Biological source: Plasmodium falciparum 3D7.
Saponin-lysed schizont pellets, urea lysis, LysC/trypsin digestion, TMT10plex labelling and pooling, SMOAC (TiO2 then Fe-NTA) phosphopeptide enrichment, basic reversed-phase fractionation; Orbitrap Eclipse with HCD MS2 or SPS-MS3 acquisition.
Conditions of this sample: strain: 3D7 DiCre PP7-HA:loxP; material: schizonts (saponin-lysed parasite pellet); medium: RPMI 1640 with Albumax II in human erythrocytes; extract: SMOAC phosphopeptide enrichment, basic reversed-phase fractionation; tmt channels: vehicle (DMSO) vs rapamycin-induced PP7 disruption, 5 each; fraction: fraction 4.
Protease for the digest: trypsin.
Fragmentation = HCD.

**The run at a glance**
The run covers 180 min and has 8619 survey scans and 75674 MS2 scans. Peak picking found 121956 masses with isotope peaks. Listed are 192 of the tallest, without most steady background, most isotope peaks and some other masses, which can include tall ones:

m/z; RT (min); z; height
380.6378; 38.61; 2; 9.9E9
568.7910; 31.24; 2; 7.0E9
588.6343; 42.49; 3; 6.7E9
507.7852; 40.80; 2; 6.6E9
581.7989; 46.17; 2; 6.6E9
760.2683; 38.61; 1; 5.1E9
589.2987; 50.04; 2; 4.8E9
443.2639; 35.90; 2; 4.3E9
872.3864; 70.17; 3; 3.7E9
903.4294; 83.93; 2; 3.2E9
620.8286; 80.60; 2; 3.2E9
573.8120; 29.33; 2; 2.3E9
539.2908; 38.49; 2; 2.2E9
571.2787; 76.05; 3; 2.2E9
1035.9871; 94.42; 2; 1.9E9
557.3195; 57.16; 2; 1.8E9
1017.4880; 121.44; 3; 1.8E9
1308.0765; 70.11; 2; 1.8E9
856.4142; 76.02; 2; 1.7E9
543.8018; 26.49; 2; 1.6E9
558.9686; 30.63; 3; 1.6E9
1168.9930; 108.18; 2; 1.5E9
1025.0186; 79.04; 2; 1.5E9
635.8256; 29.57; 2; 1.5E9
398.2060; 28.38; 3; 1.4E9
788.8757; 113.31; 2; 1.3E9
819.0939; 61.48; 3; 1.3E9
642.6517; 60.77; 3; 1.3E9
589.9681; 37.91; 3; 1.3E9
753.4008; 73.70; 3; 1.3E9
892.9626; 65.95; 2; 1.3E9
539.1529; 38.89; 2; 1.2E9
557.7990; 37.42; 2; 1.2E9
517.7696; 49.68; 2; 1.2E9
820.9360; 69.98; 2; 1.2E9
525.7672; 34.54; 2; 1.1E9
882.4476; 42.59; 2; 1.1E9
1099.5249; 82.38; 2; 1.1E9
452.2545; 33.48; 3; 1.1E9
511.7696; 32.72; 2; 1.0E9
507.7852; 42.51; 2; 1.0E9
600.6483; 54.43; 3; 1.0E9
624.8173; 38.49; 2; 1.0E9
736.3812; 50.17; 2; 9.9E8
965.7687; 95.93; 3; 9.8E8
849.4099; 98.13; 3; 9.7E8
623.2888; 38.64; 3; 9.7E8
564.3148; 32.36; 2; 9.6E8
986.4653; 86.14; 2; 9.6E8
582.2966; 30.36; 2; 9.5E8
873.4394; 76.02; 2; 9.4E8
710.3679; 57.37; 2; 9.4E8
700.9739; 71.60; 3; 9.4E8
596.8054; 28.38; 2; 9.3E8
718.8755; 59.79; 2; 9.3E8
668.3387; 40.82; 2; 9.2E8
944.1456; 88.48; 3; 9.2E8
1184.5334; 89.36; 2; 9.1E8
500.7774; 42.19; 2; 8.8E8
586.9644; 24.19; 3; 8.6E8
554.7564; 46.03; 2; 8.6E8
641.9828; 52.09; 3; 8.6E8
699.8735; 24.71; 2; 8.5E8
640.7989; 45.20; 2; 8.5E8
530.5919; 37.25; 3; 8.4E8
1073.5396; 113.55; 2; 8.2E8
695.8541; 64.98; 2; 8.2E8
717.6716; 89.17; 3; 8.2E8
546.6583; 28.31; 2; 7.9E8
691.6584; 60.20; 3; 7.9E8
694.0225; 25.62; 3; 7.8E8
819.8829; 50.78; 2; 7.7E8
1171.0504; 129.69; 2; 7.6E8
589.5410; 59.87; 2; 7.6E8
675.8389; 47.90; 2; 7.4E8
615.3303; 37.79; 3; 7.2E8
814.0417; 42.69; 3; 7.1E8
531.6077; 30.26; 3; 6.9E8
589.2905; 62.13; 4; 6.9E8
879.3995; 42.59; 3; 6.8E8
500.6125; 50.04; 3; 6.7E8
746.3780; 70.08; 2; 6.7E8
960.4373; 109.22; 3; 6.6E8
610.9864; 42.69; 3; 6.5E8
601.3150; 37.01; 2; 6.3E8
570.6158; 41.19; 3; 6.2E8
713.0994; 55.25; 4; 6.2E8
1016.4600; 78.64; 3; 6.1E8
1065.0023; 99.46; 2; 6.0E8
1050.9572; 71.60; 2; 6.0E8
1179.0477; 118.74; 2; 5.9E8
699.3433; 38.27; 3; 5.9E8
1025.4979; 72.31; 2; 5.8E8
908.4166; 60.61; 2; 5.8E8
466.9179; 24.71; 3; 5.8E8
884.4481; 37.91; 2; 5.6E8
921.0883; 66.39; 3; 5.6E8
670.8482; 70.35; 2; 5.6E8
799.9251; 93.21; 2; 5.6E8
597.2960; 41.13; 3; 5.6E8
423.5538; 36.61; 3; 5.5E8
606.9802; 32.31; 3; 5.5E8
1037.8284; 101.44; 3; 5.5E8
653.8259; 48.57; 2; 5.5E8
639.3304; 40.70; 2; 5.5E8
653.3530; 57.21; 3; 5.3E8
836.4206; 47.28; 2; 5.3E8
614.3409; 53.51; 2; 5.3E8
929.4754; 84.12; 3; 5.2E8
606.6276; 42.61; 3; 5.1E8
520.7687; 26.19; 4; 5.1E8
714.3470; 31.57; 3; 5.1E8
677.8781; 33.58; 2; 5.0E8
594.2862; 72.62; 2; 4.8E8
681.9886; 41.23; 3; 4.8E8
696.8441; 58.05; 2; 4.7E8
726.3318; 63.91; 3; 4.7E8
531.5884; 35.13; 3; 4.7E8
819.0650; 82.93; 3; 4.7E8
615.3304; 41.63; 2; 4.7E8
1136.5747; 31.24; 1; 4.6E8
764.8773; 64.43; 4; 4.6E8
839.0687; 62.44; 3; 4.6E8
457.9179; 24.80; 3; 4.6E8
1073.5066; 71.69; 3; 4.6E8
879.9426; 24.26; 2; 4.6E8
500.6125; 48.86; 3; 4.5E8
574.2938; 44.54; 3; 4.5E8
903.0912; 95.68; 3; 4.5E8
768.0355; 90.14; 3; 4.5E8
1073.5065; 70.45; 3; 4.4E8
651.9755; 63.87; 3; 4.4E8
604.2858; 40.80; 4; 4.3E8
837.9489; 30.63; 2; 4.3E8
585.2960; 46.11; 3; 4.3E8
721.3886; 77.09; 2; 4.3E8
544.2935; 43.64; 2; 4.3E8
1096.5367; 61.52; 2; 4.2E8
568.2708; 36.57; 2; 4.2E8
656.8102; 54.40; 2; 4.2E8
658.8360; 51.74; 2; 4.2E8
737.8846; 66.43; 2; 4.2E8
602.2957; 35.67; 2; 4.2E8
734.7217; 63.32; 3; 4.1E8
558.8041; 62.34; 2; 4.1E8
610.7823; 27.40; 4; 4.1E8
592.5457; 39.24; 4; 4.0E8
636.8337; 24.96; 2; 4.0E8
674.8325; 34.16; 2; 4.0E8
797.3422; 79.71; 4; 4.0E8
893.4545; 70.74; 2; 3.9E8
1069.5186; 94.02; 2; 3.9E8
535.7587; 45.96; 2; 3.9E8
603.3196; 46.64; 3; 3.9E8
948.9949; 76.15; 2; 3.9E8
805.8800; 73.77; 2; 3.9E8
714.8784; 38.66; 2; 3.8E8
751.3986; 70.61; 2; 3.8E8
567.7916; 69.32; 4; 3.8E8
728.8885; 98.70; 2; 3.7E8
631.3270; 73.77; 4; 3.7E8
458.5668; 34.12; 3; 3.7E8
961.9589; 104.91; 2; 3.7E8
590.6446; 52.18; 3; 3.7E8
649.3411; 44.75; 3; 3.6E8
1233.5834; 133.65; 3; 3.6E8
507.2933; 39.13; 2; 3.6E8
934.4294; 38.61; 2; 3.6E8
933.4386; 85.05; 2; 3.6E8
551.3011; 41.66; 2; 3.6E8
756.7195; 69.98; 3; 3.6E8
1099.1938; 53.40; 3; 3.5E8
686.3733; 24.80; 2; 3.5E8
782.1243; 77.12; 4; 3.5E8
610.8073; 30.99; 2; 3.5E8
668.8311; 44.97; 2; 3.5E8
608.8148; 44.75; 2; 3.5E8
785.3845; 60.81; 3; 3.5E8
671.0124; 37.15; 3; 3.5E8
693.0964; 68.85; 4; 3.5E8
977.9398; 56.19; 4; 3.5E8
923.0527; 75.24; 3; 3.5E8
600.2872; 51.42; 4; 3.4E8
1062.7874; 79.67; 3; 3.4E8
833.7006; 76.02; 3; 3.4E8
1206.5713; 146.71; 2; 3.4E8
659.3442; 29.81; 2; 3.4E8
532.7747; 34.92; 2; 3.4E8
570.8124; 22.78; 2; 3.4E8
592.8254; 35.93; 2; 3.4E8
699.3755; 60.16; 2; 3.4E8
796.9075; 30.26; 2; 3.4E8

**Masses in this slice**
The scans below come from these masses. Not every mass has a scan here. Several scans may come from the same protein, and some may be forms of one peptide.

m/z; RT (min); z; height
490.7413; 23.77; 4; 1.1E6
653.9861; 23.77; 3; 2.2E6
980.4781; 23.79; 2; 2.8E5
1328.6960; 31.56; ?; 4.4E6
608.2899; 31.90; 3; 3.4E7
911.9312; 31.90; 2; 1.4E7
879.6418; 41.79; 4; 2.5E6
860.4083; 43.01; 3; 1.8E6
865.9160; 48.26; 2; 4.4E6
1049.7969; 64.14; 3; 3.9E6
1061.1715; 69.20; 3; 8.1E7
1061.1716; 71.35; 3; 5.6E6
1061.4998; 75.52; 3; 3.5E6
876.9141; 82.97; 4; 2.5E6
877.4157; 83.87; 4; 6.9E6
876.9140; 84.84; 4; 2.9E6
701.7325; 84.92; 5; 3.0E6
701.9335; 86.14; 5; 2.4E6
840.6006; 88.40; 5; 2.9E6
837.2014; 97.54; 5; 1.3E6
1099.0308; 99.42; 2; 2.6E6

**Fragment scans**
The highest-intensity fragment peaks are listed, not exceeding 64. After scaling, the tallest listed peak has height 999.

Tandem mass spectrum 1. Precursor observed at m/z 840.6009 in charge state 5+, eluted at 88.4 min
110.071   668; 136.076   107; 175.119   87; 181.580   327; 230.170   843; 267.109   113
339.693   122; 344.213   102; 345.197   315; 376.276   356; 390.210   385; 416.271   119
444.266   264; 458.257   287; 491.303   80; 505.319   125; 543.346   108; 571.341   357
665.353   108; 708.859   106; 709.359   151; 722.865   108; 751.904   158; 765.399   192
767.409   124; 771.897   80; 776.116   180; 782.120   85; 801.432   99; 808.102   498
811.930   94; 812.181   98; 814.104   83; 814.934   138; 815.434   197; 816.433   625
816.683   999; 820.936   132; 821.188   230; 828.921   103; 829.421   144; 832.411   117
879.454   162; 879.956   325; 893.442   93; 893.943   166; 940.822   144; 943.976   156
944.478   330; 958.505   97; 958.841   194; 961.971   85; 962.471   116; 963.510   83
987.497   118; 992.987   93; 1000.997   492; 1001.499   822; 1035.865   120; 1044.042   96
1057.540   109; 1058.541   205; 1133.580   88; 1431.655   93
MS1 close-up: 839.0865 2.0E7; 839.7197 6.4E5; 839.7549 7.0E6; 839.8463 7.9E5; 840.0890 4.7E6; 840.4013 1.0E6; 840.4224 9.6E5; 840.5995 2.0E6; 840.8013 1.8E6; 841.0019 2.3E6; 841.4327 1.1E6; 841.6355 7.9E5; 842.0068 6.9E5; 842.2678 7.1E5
Assignments: 110.07 = immonium H, 136.08 = immonium Y, 230.17 = intact tag, 344.21 = b1+, 376.28 = y1+, 458.26 = b2+, 505.32 = y2+, 543.35 = a3+, 571.34 = b3+, 708.86 = b10++, 709.36 = b10++ M+1, 765.40 = b11++, 814.93 = b12++, 815.43 = b12++ M+1, 879.45 = b13++, 879.96 = b13++ M+1, 943.98 = b14++, 944.48 = b14++ M+1, 1001.00 = b15++, 1001.50 = b15++ M+1, 1057.54 = b16++
Putative peptide: (+229.16)-NNIPQGYRDELVEENIHENVDM(+15.99)LQNRC(+57.02)S(+79.97)EK(+229.16) via the M+1 peak (probable, 85%)

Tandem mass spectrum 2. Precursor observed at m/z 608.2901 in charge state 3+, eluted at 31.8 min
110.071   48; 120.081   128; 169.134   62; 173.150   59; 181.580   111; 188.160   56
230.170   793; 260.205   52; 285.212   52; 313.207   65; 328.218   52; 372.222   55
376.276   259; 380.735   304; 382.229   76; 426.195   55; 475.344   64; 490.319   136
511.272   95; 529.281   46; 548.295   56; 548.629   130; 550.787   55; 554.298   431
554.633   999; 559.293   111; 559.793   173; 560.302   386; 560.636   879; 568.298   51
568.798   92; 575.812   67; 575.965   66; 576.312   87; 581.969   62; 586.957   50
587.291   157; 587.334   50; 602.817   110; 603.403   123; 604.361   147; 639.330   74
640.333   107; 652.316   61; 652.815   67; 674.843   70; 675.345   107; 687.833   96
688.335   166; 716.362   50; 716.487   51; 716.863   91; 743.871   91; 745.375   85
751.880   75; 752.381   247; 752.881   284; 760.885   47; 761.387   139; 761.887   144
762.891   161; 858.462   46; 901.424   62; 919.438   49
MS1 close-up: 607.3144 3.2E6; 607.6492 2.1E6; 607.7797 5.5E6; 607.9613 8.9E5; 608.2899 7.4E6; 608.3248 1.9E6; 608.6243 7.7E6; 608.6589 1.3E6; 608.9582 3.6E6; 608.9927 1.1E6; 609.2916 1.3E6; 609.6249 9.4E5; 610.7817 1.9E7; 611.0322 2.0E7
Assignments: 120.08 = immonium F, 230.17 = intact tag, 372.22 = y4-NH3++, 376.28 = y1+, 380.74 = y4++, 490.32 = y2+, 575.81 = y7++, 576.31 = y7++ M+1, 586.96 = parent-CH4SO+++, 587.33 = y3-NH3+, 604.36 = y3+, 640.33 = y8++, 674.84 = y9-H3PO4++, 675.35 = y9-H3PO4++ M+1, 858.46 = y5-NH3+
Putative peptide: (+229.16)-M(+15.99)S(+79.97)EQFDRNNK(+229.16) (probable, 90%)

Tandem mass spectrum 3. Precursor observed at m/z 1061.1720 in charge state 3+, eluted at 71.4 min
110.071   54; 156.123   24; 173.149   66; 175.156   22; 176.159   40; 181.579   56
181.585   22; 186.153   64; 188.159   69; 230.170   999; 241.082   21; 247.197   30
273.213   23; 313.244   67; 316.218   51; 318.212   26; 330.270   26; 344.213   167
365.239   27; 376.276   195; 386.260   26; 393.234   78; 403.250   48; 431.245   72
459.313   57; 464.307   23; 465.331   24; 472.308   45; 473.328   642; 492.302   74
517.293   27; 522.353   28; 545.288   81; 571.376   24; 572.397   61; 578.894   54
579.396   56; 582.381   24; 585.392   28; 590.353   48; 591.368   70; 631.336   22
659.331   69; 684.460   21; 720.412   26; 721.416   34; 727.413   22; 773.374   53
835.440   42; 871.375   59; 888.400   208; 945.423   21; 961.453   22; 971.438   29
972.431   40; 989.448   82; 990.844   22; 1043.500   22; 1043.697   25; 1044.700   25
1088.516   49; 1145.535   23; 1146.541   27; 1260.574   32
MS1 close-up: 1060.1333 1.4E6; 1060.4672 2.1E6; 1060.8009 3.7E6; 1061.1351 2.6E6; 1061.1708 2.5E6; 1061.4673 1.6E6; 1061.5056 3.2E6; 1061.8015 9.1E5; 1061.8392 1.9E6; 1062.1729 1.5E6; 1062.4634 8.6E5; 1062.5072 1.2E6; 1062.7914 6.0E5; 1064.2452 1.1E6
Assignments: 230.17 = intact tag, 316.22 = a1+, 344.21 = b1+, 376.28 = y1+, 403.25 = a2+, 431.25 = b2+, 465.33 = y4++, 472.31 = internal-NK(+229.16), 473.33 = y2+, 517.29 = a3+, 522.35 = y5++, 545.29 = b3+, 571.38 = internal-NK(+229.16)V, 572.40 = y3+, 578.89 = y6++, 579.40 = y6++ M+1, 585.39 = internal-INK(+229.16), 631.34 = a4+, 659.33 = b4+, 684.46 = internal-INK(+229.16)V, 773.37 = b5+, 871.38 = b6-NH3+, 888.40 = b6+, 961.45 = a7+, 971.44 = b7-H2O+, 989.45 = b7+, 1043.70 = y5+, 1044.70 = y5+ M+1, 1088.52 = b8+, 1145.54 = b9+, 1146.54 = b9+ M+1
Putative peptide: (+229.16)-NSNNNDTVGNS(+79.97)S(+79.97)STEDINK(+229.16)VPK(+229.16) (unlikely, 20%); or (+229.16)-NSNNNDTVGNS(+79.97)SS(+79.97)TEDINK(+229.16)VPK(+229.16) (unlikely, 20%); or (+229.16)-NSNNNDTVGNSS(+79.97)S(+79.97)TEDINK(+229.16)VPK(+229.16) (unlikely, 20%); or (+229.16)-NSNNNDTVGNS(+79.97)SST(+79.97)EDINK(+229.16)VPK(+229.16) (unlikely, 15%)

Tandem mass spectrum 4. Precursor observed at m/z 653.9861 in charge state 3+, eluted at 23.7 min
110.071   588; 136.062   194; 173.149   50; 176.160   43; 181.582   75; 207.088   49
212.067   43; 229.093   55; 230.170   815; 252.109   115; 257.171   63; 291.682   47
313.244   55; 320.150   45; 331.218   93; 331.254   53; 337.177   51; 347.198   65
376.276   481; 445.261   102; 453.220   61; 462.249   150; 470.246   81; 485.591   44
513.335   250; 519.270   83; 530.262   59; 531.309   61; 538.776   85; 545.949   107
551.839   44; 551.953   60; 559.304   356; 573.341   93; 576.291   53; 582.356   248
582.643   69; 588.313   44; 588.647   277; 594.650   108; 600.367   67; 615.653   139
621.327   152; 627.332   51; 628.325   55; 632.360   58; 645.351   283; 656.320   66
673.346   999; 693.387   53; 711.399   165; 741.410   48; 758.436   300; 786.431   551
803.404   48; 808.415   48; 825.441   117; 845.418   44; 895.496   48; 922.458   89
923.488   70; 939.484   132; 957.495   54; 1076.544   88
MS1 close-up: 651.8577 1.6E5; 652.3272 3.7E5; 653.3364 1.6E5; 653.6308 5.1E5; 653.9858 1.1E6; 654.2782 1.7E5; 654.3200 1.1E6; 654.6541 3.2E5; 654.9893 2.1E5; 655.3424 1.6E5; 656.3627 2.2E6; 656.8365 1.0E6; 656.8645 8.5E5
Assignments: 110.07 = immonium H, 229.09 = internal-NN, 230.17 = intact tag, 252.11 = internal-HN, 257.17 = y2++, 291.68 = y3-H3PO4++, 331.22 = b1+, 376.28 = y1+, 445.26 = b2+, 462.25 = b6++, 470.25 = y6-H3PO4++, 513.34 = y2+, 519.27 = b7++, 531.31 = a3+, 538.78 = y7-H3PO4++, 559.30 = b3+, 576.29 = b8++, 582.36 = y3-H3PO4+, 621.33 = parent-H3PO4+++, 645.35 = a4+, 656.32 = b4-NH3+, 673.35 = b4+, 711.40 = y4-H3PO4+, 758.44 = a5+, 786.43 = b5+, 825.44 = y5-H3PO4+, 895.50 = a6+, 923.49 = b6+, 939.48 = y6-H3PO4+, 1076.54 = y7-H3PO4+
Putative peptide: (+229.16)-TNNNIHNNES(+79.97)HK(+229.16) (confident, 99%)

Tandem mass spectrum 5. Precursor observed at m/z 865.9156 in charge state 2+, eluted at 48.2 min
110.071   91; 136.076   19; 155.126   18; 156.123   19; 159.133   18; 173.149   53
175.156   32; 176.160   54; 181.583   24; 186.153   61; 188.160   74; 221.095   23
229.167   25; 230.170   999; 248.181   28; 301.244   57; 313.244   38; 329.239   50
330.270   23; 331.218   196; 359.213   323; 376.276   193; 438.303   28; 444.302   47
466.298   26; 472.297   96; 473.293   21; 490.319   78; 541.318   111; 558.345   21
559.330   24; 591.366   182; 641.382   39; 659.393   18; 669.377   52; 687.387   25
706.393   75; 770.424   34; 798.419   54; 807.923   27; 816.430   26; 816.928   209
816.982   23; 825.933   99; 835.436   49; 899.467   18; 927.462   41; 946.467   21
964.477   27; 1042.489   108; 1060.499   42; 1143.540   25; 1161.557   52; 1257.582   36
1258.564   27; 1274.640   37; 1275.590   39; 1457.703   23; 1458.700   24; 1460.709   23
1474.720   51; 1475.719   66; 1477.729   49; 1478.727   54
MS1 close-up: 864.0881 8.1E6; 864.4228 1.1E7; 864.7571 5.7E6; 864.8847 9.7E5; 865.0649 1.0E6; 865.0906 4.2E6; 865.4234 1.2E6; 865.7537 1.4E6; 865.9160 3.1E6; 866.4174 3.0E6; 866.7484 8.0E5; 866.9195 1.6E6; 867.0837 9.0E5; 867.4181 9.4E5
Assignments: 230.17 = intact tag, 331.22 = a1+, 359.21 = b1+, 376.28 = y1+, 444.30 = a2+, 472.30 = b2+, 473.29 = y2-NH3+, 490.32 = y2+, 541.32 = b3-H3PO4+, 591.37 = y3+, 669.38 = b4-H3PO4+, 706.39 = y4+, 798.42 = b5-H3PO4+, 816.93 = parent-H3PO4++, 835.44 = y5+, 927.46 = b6-H3PO4+, 946.47 = y6-H2O+, 964.48 = y6+, 1042.49 = b7-H3PO4+, 1143.54 = b8-H3PO4+, 1161.56 = y8-H3PO4+, 1257.58 = b9-H3PO4+, 1274.64 = y9-H3PO4+
Putative peptide: (+229.16)-ELS(+79.97)QEEDTNK(+229.16) (confident, 99%)

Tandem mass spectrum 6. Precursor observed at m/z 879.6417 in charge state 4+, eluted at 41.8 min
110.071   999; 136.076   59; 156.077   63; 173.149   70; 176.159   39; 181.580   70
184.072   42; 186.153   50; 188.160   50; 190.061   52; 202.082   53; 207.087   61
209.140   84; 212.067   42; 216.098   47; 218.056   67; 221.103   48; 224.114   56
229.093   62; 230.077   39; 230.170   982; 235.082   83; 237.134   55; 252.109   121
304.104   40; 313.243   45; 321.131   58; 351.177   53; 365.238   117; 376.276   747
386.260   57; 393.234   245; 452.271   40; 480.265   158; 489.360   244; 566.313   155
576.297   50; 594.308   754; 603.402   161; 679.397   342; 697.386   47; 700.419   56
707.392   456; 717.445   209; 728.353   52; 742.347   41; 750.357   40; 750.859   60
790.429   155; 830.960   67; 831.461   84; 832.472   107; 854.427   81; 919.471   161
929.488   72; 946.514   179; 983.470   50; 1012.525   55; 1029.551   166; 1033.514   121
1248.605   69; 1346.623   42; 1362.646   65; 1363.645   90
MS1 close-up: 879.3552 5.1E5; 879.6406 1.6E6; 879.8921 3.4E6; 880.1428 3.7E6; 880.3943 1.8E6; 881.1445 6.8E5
Assignments: 110.07 = immonium H, 136.08 = immonium Y, 184.07 = internal-SN-H2O, 202.08 = internal-SN, 209.14 = internal-HV-CO, 224.11 = internal-NH-CO, 229.09 = internal-NN, 230.08 = internal-ND, 230.17 = intact tag, 237.13 = internal-HV, 252.11 = internal-NH, 351.18 = internal-NHV, 365.24 = a1+, 376.28 = y1+, 393.23 = b1+, 452.27 = a2+, 480.27 = b2+, 489.36 = y2+, 566.31 = a3+, 576.30 = b3-H2O+, 594.31 = b3+, 603.40 = y3+, 679.40 = a4+, 700.42 = y4-NH3+, 707.39 = b4+, 717.45 = y4+, 790.43 = b5-CH4SO+, 832.47 = y5+, 854.43 = b5+, 919.47 = b6-CH4SO+, 929.49 = y6-NH3+, 946.51 = y6+, 983.47 = b6+, 1029.55 = y7-CH4SO+, 1033.51 = b7-CH4SO+
Putative peptide: (+229.16)-YSNIM(+15.99)ENT(+79.97)NNHVNNNSNHM(+15.99)NDNNIK(+229.16) (possible, 55%); or (+229.16)-YSNIM(+15.99)ENTNNHVNNNS(+79.97)NHM(+15.99)NDNNIK(+229.16) (possible, 45%)

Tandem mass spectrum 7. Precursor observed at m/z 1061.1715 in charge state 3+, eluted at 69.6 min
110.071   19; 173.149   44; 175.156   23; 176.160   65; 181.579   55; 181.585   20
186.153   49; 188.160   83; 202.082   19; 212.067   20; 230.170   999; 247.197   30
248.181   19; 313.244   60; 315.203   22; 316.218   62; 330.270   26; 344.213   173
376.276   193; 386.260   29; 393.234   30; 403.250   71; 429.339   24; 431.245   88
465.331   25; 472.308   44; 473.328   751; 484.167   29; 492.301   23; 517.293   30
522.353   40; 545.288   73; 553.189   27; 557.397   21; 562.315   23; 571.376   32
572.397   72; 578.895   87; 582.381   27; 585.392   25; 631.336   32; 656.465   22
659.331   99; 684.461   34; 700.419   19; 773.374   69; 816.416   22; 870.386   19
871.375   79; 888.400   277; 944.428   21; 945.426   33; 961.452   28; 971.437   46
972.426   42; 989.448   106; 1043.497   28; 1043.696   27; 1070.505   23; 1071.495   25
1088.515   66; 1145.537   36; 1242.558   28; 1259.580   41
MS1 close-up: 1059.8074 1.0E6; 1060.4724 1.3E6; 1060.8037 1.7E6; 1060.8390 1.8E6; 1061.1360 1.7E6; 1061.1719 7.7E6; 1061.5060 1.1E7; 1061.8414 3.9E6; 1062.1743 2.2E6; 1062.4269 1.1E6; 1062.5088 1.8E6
Assignments: 202.08 = internal-SN, 230.17 = intact tag, 316.22 = a1+, 344.21 = b1+, 376.28 = y1+, 403.25 = a2+, 431.25 = b2+, 465.33 = y4++, 472.31 = internal-NK(+229.16), 473.33 = y2+, 517.29 = a3+, 522.35 = y5++, 545.29 = b3+, 571.38 = internal-NK(+229.16)V, 572.40 = y3+, 578.90 = y6++, 585.39 = internal-INK(+229.16), 631.34 = a4+, 659.33 = b4+, 684.46 = internal-INK(+229.16)V, 700.42 = internal-DINK(+229.16), 773.37 = b5+, 870.39 = b6-H2O+, 871.38 = b6-NH3+, 888.40 = b6+, 961.45 = a7+, 971.44 = b7-H2O+, 972.43 = b7-NH3+, 989.45 = b7+, 1043.70 = y5+, 1070.51 = b8-H2O+, 1071.50 = b8-NH3+, 1088.52 = b8+, 1145.54 = b9+, 1242.56 = b10-NH3+, 1259.58 = b10+
Putative peptide: (+229.16)-NSNNNDTVGNSS(+79.97)S(+79.97)TEDINK(+229.16)VPK(+229.16) (unlikely, 25%); or (+229.16)-NSNNNDTVGNS(+79.97)S(+79.97)STEDINK(+229.16)VPK(+229.16) (unlikely, 20%); or (+229.16)-NSNNNDTVGNS(+79.97)SS(+79.97)TEDINK(+229.16)VPK(+229.16) (unlikely, 15%); or (+229.16)-NSNNNDTVGNSS(+79.97)ST(+79.97)EDINK(+229.16)VPK(+229.16) (unlikely, 15%)

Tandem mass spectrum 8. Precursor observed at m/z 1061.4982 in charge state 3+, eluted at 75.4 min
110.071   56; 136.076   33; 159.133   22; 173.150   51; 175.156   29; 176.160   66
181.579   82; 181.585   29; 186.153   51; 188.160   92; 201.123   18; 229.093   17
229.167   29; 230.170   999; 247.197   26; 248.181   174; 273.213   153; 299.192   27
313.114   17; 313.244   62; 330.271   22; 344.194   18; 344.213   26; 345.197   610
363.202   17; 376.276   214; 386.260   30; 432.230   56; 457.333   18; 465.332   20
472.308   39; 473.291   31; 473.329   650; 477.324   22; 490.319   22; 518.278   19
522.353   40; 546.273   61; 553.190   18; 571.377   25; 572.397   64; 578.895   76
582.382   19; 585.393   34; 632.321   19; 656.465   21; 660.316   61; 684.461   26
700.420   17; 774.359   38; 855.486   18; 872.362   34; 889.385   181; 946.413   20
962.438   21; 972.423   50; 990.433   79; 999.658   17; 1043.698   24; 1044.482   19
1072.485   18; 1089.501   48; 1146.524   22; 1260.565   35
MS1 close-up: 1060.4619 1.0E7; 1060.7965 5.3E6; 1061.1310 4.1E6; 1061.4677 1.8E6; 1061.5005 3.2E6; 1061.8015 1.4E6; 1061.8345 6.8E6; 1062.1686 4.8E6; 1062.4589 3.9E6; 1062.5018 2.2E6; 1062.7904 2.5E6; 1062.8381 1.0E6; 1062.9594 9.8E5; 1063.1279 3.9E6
Assignments: 229.09 = internal-NN, 230.17 = intact tag, 345.20 = b1+, 376.28 = y1+, 432.23 = b2+, 457.33 = internal-K(+229.16)V, 465.33 = y4++, 472.31 = internal-NK(+229.16), 473.33 = y2+, 518.28 = a3+, 522.35 = y5++, 546.27 = b3+, 571.38 = internal-NK(+229.16)V, 572.40 = y3+, 578.90 = y6++, 585.39 = internal-INK(+229.16), 632.32 = a4+, 660.32 = b4+, 684.46 = internal-INK(+229.16)V, 700.42 = internal-DINK(+229.16), 774.36 = b5+, 872.36 = b6-NH3+, 889.39 = b6+, 972.42 = b7-H3PO4+, 1043.70 = y5+
Putative peptide: (+229.16)-N(+0.98)SNNNDT(+79.97)VGNS(+79.97)SSTEDINK(+229.16)VPK(+229.16) (likely, 70%)

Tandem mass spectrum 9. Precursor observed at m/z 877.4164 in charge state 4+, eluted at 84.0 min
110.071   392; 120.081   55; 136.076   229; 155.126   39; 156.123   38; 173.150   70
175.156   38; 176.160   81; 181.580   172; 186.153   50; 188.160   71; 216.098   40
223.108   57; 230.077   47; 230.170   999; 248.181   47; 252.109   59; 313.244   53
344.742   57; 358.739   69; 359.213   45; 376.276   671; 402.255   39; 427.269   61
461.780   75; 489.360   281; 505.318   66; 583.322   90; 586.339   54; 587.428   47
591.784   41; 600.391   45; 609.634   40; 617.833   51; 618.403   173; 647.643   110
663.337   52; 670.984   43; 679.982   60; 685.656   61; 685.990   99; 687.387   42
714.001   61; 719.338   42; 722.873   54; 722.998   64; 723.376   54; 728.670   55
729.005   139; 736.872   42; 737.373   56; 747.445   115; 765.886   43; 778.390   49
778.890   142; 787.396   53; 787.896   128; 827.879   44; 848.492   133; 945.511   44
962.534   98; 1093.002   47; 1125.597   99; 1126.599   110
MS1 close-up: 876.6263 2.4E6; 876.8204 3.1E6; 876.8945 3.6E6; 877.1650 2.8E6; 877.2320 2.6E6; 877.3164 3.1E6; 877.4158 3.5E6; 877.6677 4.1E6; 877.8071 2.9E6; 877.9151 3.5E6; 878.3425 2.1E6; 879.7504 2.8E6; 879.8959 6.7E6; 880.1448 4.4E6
Assignments: 110.07 = immonium H, 120.08 = immonium F, 136.08 = immonium Y, 216.10 = internal-NT, 230.08 = internal-ND, 230.17 = intact tag, 252.11 = internal-HN, 358.74 = b2++, 376.28 = y1+, 427.27 = b3++, 461.78 = b4-H3PO4++, 489.36 = y2+, 583.32 = b6-H3PO4++, 587.43 = b1+, 600.39 = y3-H2O+, 618.40 = y3+, 663.34 = b7-H3PO4++, 736.87 = b8-H3PO4++, 737.37 = b8-H3PO4++ M+1, 747.45 = y4+, 787.40 = b9-H3PO4++, 787.90 = b9-H3PO4++ M+1, 848.49 = y5+, 945.51 = y6-NH3+, 962.53 = y6+, 1125.60 = y7+, 1126.60 = y7+ M+1
Putative peptide: (+229.16)-K(+229.16)EHS(+79.97)NEC(+57.02)FTHNDNEVYNTEELK(+229.16) via the M+2 peak (confident, 99%)

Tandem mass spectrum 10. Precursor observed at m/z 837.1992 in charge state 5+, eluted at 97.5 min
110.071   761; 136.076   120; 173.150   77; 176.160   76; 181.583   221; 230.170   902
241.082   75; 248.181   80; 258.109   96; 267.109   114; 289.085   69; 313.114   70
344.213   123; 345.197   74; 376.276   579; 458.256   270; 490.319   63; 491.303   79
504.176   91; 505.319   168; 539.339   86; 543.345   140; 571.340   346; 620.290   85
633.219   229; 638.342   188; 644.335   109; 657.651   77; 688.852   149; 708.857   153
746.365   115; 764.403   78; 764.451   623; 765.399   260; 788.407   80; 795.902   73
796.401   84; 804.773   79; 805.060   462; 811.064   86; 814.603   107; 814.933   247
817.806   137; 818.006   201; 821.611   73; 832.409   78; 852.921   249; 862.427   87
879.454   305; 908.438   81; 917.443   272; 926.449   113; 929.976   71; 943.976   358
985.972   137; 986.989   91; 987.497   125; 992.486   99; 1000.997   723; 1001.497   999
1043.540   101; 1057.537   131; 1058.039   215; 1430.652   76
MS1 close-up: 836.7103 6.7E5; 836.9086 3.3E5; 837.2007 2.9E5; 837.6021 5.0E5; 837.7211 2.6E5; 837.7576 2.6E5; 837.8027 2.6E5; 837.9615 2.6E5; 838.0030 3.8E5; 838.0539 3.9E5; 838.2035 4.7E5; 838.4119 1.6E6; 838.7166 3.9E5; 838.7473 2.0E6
Assignments: 110.07 = immonium H, 136.08 = immonium Y, 230.17 = intact tag, 267.11 = internal-HE, 344.21 = b1+, 376.28 = y1+, 458.26 = b2+, 505.32 = y2+, 543.35 = a3+, 571.34 = b3+, 644.34 = b9++, 688.85 = y9-H3PO4++, 708.86 = b10++, 746.37 = y10-H3PO4++, 765.40 = b11++, 795.90 = y11-H3PO4++, 796.40 = y11-H3PO4++ M+1, 814.93 = b12++, 852.92 = y12-H3PO4++, 879.45 = b13++, 917.44 = y13-H3PO4++, 943.98 = b14++, 985.97 = y14-H3PO4++, 992.49 = b15-NH3++, 1001.00 = b15++, 1001.50 = b15++ M+1, 1057.54 = b16++, 1058.04 = b16++ M+1
Putative peptide: (+229.16)-NNIPQGYRDELVEENIHENVDMLQNRC(+57.02)S(+79.97)EK(+229.16) (confident, 99%)

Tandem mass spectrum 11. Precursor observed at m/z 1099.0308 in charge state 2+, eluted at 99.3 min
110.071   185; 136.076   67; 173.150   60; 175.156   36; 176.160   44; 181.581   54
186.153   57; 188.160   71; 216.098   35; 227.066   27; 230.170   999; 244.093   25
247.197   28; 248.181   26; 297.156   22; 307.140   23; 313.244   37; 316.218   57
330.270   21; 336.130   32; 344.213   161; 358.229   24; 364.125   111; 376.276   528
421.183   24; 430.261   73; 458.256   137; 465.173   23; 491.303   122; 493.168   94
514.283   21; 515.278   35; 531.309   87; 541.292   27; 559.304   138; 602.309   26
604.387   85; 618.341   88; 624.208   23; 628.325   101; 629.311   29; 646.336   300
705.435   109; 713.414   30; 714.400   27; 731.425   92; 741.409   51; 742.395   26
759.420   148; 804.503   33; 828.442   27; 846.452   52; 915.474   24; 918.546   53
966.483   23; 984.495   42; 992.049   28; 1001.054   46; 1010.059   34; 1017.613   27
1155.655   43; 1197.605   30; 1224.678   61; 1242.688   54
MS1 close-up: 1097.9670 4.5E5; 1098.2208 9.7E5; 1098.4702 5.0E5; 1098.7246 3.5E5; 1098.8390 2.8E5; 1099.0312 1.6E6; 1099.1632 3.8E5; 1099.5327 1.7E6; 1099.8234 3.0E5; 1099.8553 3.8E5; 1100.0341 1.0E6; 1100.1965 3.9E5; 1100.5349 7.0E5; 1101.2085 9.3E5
Assignments: 216.10 = internal-NT, 230.17 = intact tag, 316.22 = a1+, 344.21 = b1+, 376.28 = y1+, 430.26 = a2+, 458.26 = b2+, 491.30 = y2+, 531.31 = a3+, 541.29 = b3-H2O+, 559.30 = b3+, 604.39 = y3+, 618.34 = a4+, 628.33 = b4-H2O+, 629.31 = b4-NH3+, 646.34 = b4+, 705.44 = y4+, 731.43 = a5+, 741.41 = b5-H2O+, 742.40 = b5-NH3+, 759.42 = b5+, 804.50 = y5+, 828.44 = b6-H2O+, 846.45 = b6+, 915.47 = b7-H3PO4+, 918.55 = y6+, 1017.61 = y7+
Putative peptide: (+229.16)-NNTSISS(+79.97)S(+79.97)VNVTLDK(+229.16) (probable, 95%)

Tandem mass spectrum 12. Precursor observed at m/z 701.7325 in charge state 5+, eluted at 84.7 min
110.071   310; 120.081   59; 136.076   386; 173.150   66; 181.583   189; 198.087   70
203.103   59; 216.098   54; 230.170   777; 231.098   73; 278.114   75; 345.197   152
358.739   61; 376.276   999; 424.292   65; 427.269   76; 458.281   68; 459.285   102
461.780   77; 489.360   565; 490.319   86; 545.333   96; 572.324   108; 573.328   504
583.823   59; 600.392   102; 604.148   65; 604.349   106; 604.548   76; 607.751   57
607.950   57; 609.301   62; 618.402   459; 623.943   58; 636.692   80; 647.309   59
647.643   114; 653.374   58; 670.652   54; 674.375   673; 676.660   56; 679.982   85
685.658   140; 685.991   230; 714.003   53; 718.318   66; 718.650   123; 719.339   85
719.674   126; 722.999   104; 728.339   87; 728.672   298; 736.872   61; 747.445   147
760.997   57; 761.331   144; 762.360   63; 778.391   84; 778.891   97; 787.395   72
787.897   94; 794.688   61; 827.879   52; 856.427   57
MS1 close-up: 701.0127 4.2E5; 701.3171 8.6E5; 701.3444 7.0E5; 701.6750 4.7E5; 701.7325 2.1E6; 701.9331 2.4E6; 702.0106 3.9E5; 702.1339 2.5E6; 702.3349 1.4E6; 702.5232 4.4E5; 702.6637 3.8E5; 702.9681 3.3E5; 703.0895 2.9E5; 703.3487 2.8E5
Assignments: 110.07 = immonium H, 120.08 = immonium F, 136.08 = immonium Y, 230.17 = intact tag, 358.74 = b2++, 376.28 = y1+, 427.27 = b3++, 461.78 = b4-H3PO4++, 489.36 = y2+, 600.39 = y3-H2O+, 618.40 = y3+, 736.87 = b8-H3PO4++, 747.45 = y4+, 761.00 = b14+++, 761.33 = b14+++ M+1, 787.40 = b9-H3PO4++, 787.90 = b9-H3PO4++ M+1, 827.88 = b9-NH3++
Putative peptide: (+229.16)-K(+229.16)EHS(+79.97)NEC(+57.02)FTHNDNEVYNTEELK(+229.16) (probable, 90%)

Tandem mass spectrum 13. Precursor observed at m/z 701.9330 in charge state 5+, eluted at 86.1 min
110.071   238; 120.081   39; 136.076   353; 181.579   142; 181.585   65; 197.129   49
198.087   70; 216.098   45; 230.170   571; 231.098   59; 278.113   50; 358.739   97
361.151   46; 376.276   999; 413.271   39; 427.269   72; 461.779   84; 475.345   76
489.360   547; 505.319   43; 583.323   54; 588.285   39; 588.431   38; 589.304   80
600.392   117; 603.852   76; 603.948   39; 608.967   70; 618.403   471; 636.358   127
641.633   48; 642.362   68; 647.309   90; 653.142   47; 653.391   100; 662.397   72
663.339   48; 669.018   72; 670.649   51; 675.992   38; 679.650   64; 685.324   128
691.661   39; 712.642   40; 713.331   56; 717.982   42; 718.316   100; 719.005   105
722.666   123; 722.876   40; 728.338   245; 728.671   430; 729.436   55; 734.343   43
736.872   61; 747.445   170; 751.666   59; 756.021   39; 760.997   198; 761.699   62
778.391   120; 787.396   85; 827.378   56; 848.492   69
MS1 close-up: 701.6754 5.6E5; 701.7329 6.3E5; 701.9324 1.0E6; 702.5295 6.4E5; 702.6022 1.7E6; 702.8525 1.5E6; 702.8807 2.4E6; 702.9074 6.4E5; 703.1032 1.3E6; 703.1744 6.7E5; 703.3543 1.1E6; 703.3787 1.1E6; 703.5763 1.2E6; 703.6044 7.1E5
Assignments: 110.07 = immonium H, 120.08 = immonium F, 136.08 = immonium Y, 198.09 = internal-NT-H2O, 216.10 = internal-NT, 230.17 = intact tag, 231.10 = internal-TE, 278.11 = internal-YN, 358.74 = b2++, 376.28 = y1+, 427.27 = b3++, 461.78 = b4-H3PO4++, 489.36 = y2+, 583.32 = b6-H3PO4++, 600.39 = y3-H2O+, 618.40 = y3+, 663.34 = b7-H3PO4++, 717.98 = b13+++, 718.32 = b13+++ M+1, 729.44 = y4-H2O+, 736.87 = b8-H3PO4++, 747.45 = y4+, 761.00 = b14+++, 787.40 = b9-H3PO4++, 827.38 = b9-H2O++, 848.49 = y5+
Putative peptide: (+229.16)-K(+229.16)EHS(+79.97)NEC(+57.02)FTHNDNEVYNTEELK(+229.16) via the M+1 peak (confident, 99%)

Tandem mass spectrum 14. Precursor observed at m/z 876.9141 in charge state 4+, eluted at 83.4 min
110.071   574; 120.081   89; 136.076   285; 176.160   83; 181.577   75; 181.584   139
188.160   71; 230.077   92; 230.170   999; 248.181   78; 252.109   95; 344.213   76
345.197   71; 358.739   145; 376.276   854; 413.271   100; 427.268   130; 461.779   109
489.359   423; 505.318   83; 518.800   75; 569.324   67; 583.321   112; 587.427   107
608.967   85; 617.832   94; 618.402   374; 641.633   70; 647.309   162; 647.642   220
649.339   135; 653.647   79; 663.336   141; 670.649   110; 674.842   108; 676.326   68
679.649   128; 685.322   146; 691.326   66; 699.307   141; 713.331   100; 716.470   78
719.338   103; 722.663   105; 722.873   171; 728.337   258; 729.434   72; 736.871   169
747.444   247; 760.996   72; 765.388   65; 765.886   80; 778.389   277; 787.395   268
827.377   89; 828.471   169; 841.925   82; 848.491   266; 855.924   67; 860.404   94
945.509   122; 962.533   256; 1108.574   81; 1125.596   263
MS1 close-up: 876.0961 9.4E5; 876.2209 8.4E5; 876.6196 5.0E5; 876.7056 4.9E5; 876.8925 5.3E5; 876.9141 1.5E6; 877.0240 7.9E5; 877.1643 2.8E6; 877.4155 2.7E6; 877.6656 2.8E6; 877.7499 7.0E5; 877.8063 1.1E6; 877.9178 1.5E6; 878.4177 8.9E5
Same neutral mass as scan 12, in a different charge state. The peaks in common include scan 12's b2++, b3++, b14+++, y1+, y2+, y3+ and y4+.
Assignments: 110.07 = immonium H, 120.08 = immonium F, 136.08 = immonium Y, 230.08 = internal-ND, 230.17 = intact tag, 252.11 = internal-HN, 358.74 = b2++, 376.28 = y1+, 427.27 = b3++, 461.78 = b4-H3PO4++, 489.36 = y2+, 518.80 = b5-H3PO4++, 583.32 = b6-H3PO4++, 587.43 = b1+, 618.40 = y3+, 663.34 = b7-H3PO4++, 716.47 = b2+, 729.43 = y4-H2O+, 736.87 = b8-H3PO4++, 747.44 = y4+, 761.00 = b14+++, 787.40 = b9-H3PO4++, 827.38 = b9-H2O++, 848.49 = y5+, 855.92 = b10-H3PO4++, 945.51 = y6-NH3+, 962.53 = y6+, 1108.57 = y7-NH3+, 1125.60 = y7+
Putative peptide: (+229.16)-K(+229.16)EHS(+79.97)NEC(+57.02)FTHNDNEVYNTEELK(+229.16) (confident, 99%)

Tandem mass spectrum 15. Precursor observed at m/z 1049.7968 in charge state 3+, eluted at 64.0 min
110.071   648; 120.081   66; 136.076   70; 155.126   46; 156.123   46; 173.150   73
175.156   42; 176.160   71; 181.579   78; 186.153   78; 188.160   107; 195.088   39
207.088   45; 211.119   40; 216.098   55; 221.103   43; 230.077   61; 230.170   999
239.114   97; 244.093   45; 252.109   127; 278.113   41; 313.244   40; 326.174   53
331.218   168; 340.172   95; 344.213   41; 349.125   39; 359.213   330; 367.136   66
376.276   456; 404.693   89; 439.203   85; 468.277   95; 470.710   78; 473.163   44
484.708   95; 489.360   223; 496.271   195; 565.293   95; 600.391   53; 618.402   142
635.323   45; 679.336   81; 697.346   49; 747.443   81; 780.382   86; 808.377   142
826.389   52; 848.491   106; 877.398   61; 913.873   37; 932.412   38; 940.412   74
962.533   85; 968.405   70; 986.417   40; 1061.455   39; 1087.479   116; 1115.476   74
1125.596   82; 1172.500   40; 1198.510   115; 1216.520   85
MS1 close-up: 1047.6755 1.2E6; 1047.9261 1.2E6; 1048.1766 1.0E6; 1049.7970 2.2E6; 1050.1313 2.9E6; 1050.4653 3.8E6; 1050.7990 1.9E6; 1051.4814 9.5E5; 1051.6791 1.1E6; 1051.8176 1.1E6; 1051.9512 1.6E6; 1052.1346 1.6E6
Compared with scan 12, the neutral mass is about 357.26 Da lighter. Shared peaks include that scan's y1+, y2+, y3+ and y4+.
Assignments: 110.07 = immonium H, 120.08 = immonium F, 136.08 = immonium Y, 216.10 = internal-NT, 230.08 = internal-ND, 230.17 = intact tag, 244.09 = internal-NE, 252.11 = internal-HN, 278.11 = internal-YN, 331.22 = a1+, 340.17 = b4-H2O++, 359.21 = b1+, 367.14 = internal-HND, 376.28 = y1+, 404.69 = b5-H2O++, 468.28 = a2+, 473.16 = internal-NDNE, 484.71 = b6-H2O++, 489.36 = y2+, 496.27 = b2+, 565.29 = b3-H2O+, 600.39 = y3-H2O+, 618.40 = y3+, 679.34 = b4-H2O+, 697.35 = b4+, 747.44 = y4+, 808.38 = b5-H2O+, 826.39 = b5+, 848.49 = y5+, 962.53 = y6+, 968.41 = b6-H2O+, 986.42 = b6+, 1115.48 = b7-H2O+, 1125.60 = y7+, 1216.52 = b8-H3PO4+
Putative peptide: (+229.16)-EHSNEC(+57.02)FT(+79.97)HNDNEVYNTEELK(+229.16) (possible, 50%); or (+229.16)-EHS(+79.97)NEC(+57.02)FTHNDNEVYNTEELK(+229.16) (possible, 45%)

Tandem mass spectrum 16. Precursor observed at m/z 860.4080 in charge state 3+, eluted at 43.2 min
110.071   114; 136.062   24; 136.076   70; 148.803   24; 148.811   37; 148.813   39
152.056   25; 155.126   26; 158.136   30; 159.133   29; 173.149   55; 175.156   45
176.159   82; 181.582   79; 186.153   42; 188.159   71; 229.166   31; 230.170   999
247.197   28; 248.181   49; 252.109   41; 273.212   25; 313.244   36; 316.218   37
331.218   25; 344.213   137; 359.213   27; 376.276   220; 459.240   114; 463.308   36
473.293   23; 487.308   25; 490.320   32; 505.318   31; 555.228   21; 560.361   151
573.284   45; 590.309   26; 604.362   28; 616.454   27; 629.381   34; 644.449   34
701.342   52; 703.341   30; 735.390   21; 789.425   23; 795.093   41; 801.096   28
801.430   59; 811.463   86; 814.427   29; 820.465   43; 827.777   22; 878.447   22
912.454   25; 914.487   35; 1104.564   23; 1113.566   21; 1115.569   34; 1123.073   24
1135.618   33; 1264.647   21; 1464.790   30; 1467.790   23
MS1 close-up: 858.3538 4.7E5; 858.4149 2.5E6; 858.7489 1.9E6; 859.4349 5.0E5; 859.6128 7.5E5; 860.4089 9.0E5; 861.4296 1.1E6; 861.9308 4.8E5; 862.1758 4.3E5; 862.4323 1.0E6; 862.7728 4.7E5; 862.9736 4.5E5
Assignments: 230.17 = intact tag, 316.22 = a1+, 344.21 = b1+, 376.28 = y1+, 459.24 = b2+, 463.31 = y2+, 560.36 = y3+, 573.28 = b3+, 629.38 = y4-H3PO4+, 701.34 = b4+, 735.39 = b9-H3PO4++, 814.43 = b5+, 914.49 = y7-H3PO4+
Putative peptide: (+229.16)-NDNQLNS(+79.97)K(+229.16)DGNNS(+79.97)PSK(+229.16) (confident, 99%)

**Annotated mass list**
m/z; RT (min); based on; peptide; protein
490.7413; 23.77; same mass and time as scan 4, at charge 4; (+229.16)-TNNNIHNNES(+79.97)HK(+229.16); GYF domain-containing protein (C6KSP3)
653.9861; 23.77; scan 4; (+229.16)-TNNNIHNNES(+79.97)HK(+229.16); GYF domain-containing protein (C6KSP3)
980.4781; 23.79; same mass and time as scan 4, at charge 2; (+229.16)-TNNNIHNNES(+79.97)HK(+229.16); GYF domain-containing protein (C6KSP3)
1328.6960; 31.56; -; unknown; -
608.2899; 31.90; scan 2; (+229.16)-M(+15.99)S(+79.97)EQFDRNNK(+229.16); GYF domain-containing protein (C6KSP3)
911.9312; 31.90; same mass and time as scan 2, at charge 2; (+229.16)-M(+15.99)S(+79.97)EQFDRNNK(+229.16); GYF domain-containing protein (C6KSP3)
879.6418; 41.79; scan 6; (+229.16)-YSNIM(+15.99)ENT(+79.97)NNHVNNNSNHM(+15.99)NDNNIK(+229.16) (site uncertain); GYF domain-containing protein (C6KSP3)
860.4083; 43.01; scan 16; (+229.16)-NDNQLNS(+79.97)K(+229.16)DGNNS(+79.97)PSK(+229.16); GYF domain-containing protein (C6KSP3)
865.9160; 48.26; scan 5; (+229.16)-ELS(+79.97)QEEDTNK(+229.16); GYF domain-containing protein (C6KSP3)
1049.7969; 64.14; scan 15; (+229.16)-EHSNEC(+57.02)FT(+79.97)HNDNEVYNTEELK(+229.16) (site uncertain); GYF domain-containing protein (C6KSP3)
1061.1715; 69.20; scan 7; (+229.16)-NSNNNDTVGNSS(+79.97)S(+79.97)TEDINK(+229.16)VPK(+229.16) (only a guess); GYF domain-containing protein (C6KSP3), if the peptide is right
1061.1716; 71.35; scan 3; (+229.16)-NSNNNDTVGNS(+79.97)S(+79.97)STEDINK(+229.16)VPK(+229.16) (only a guess); GYF domain-containing protein (C6KSP3), if the peptide is right
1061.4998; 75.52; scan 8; (+229.16)-N(+0.98)SNNNDT(+79.97)VGNS(+79.97)SSTEDINK(+229.16)VPK(+229.16) (uncertain); GYF domain-containing protein (C6KSP3), if the peptide is right
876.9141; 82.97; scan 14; (+229.16)-K(+229.16)EHS(+79.97)NEC(+57.02)FTHNDNEVYNTEELK(+229.16); GYF domain-containing protein (C6KSP3)
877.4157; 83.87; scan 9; (+229.16)-K(+229.16)EHS(+79.97)NEC(+57.02)FTHNDNEVYNTEELK(+229.16) via the M+2 peak; GYF domain-containing protein (C6KSP3)
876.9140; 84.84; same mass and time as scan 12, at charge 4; (+229.16)-K(+229.16)EHS(+79.97)NEC(+57.02)FTHNDNEVYNTEELK(+229.16); GYF domain-containing protein (C6KSP3)
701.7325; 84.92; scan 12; (+229.16)-K(+229.16)EHS(+79.97)NEC(+57.02)FTHNDNEVYNTEELK(+229.16); GYF domain-containing protein (C6KSP3)
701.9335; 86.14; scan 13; (+229.16)-K(+229.16)EHS(+79.97)NEC(+57.02)FTHNDNEVYNTEELK(+229.16) via the M+1 peak; GYF domain-containing protein (C6KSP3)
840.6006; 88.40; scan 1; (+229.16)-NNIPQGYRDELVEENIHENVDM(+15.99)LQNRC(+57.02)S(+79.97)EK(+229.16) via the M+1 peak; GYF domain-containing protein (C6KSP3)
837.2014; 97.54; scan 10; (+229.16)-NNIPQGYRDELVEENIHENVDMLQNRC(+57.02)S(+79.97)EK(+229.16); GYF domain-containing protein (C6KSP3)
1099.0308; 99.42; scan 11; (+229.16)-NNTSISS(+79.97)S(+79.97)VNVTLDK(+229.16); GYF domain-containing protein (C6KSP3)

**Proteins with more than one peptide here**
- Scans 1, 2, 4, 5, 6, 9, 10, 11, 12, 13, 14, 15 and 16: 9 peptides of GYF domain-containing protein (PF3D7_0604500, C6KSP3). These scans cover residues 877-886, 1085-1100, 1168-1179, 1272-1293, 1462-1491, 1600-1609, 1649-1673 and 1711-1725 of its 2874 residues. Scans 3, 7 and 8 may belong here too.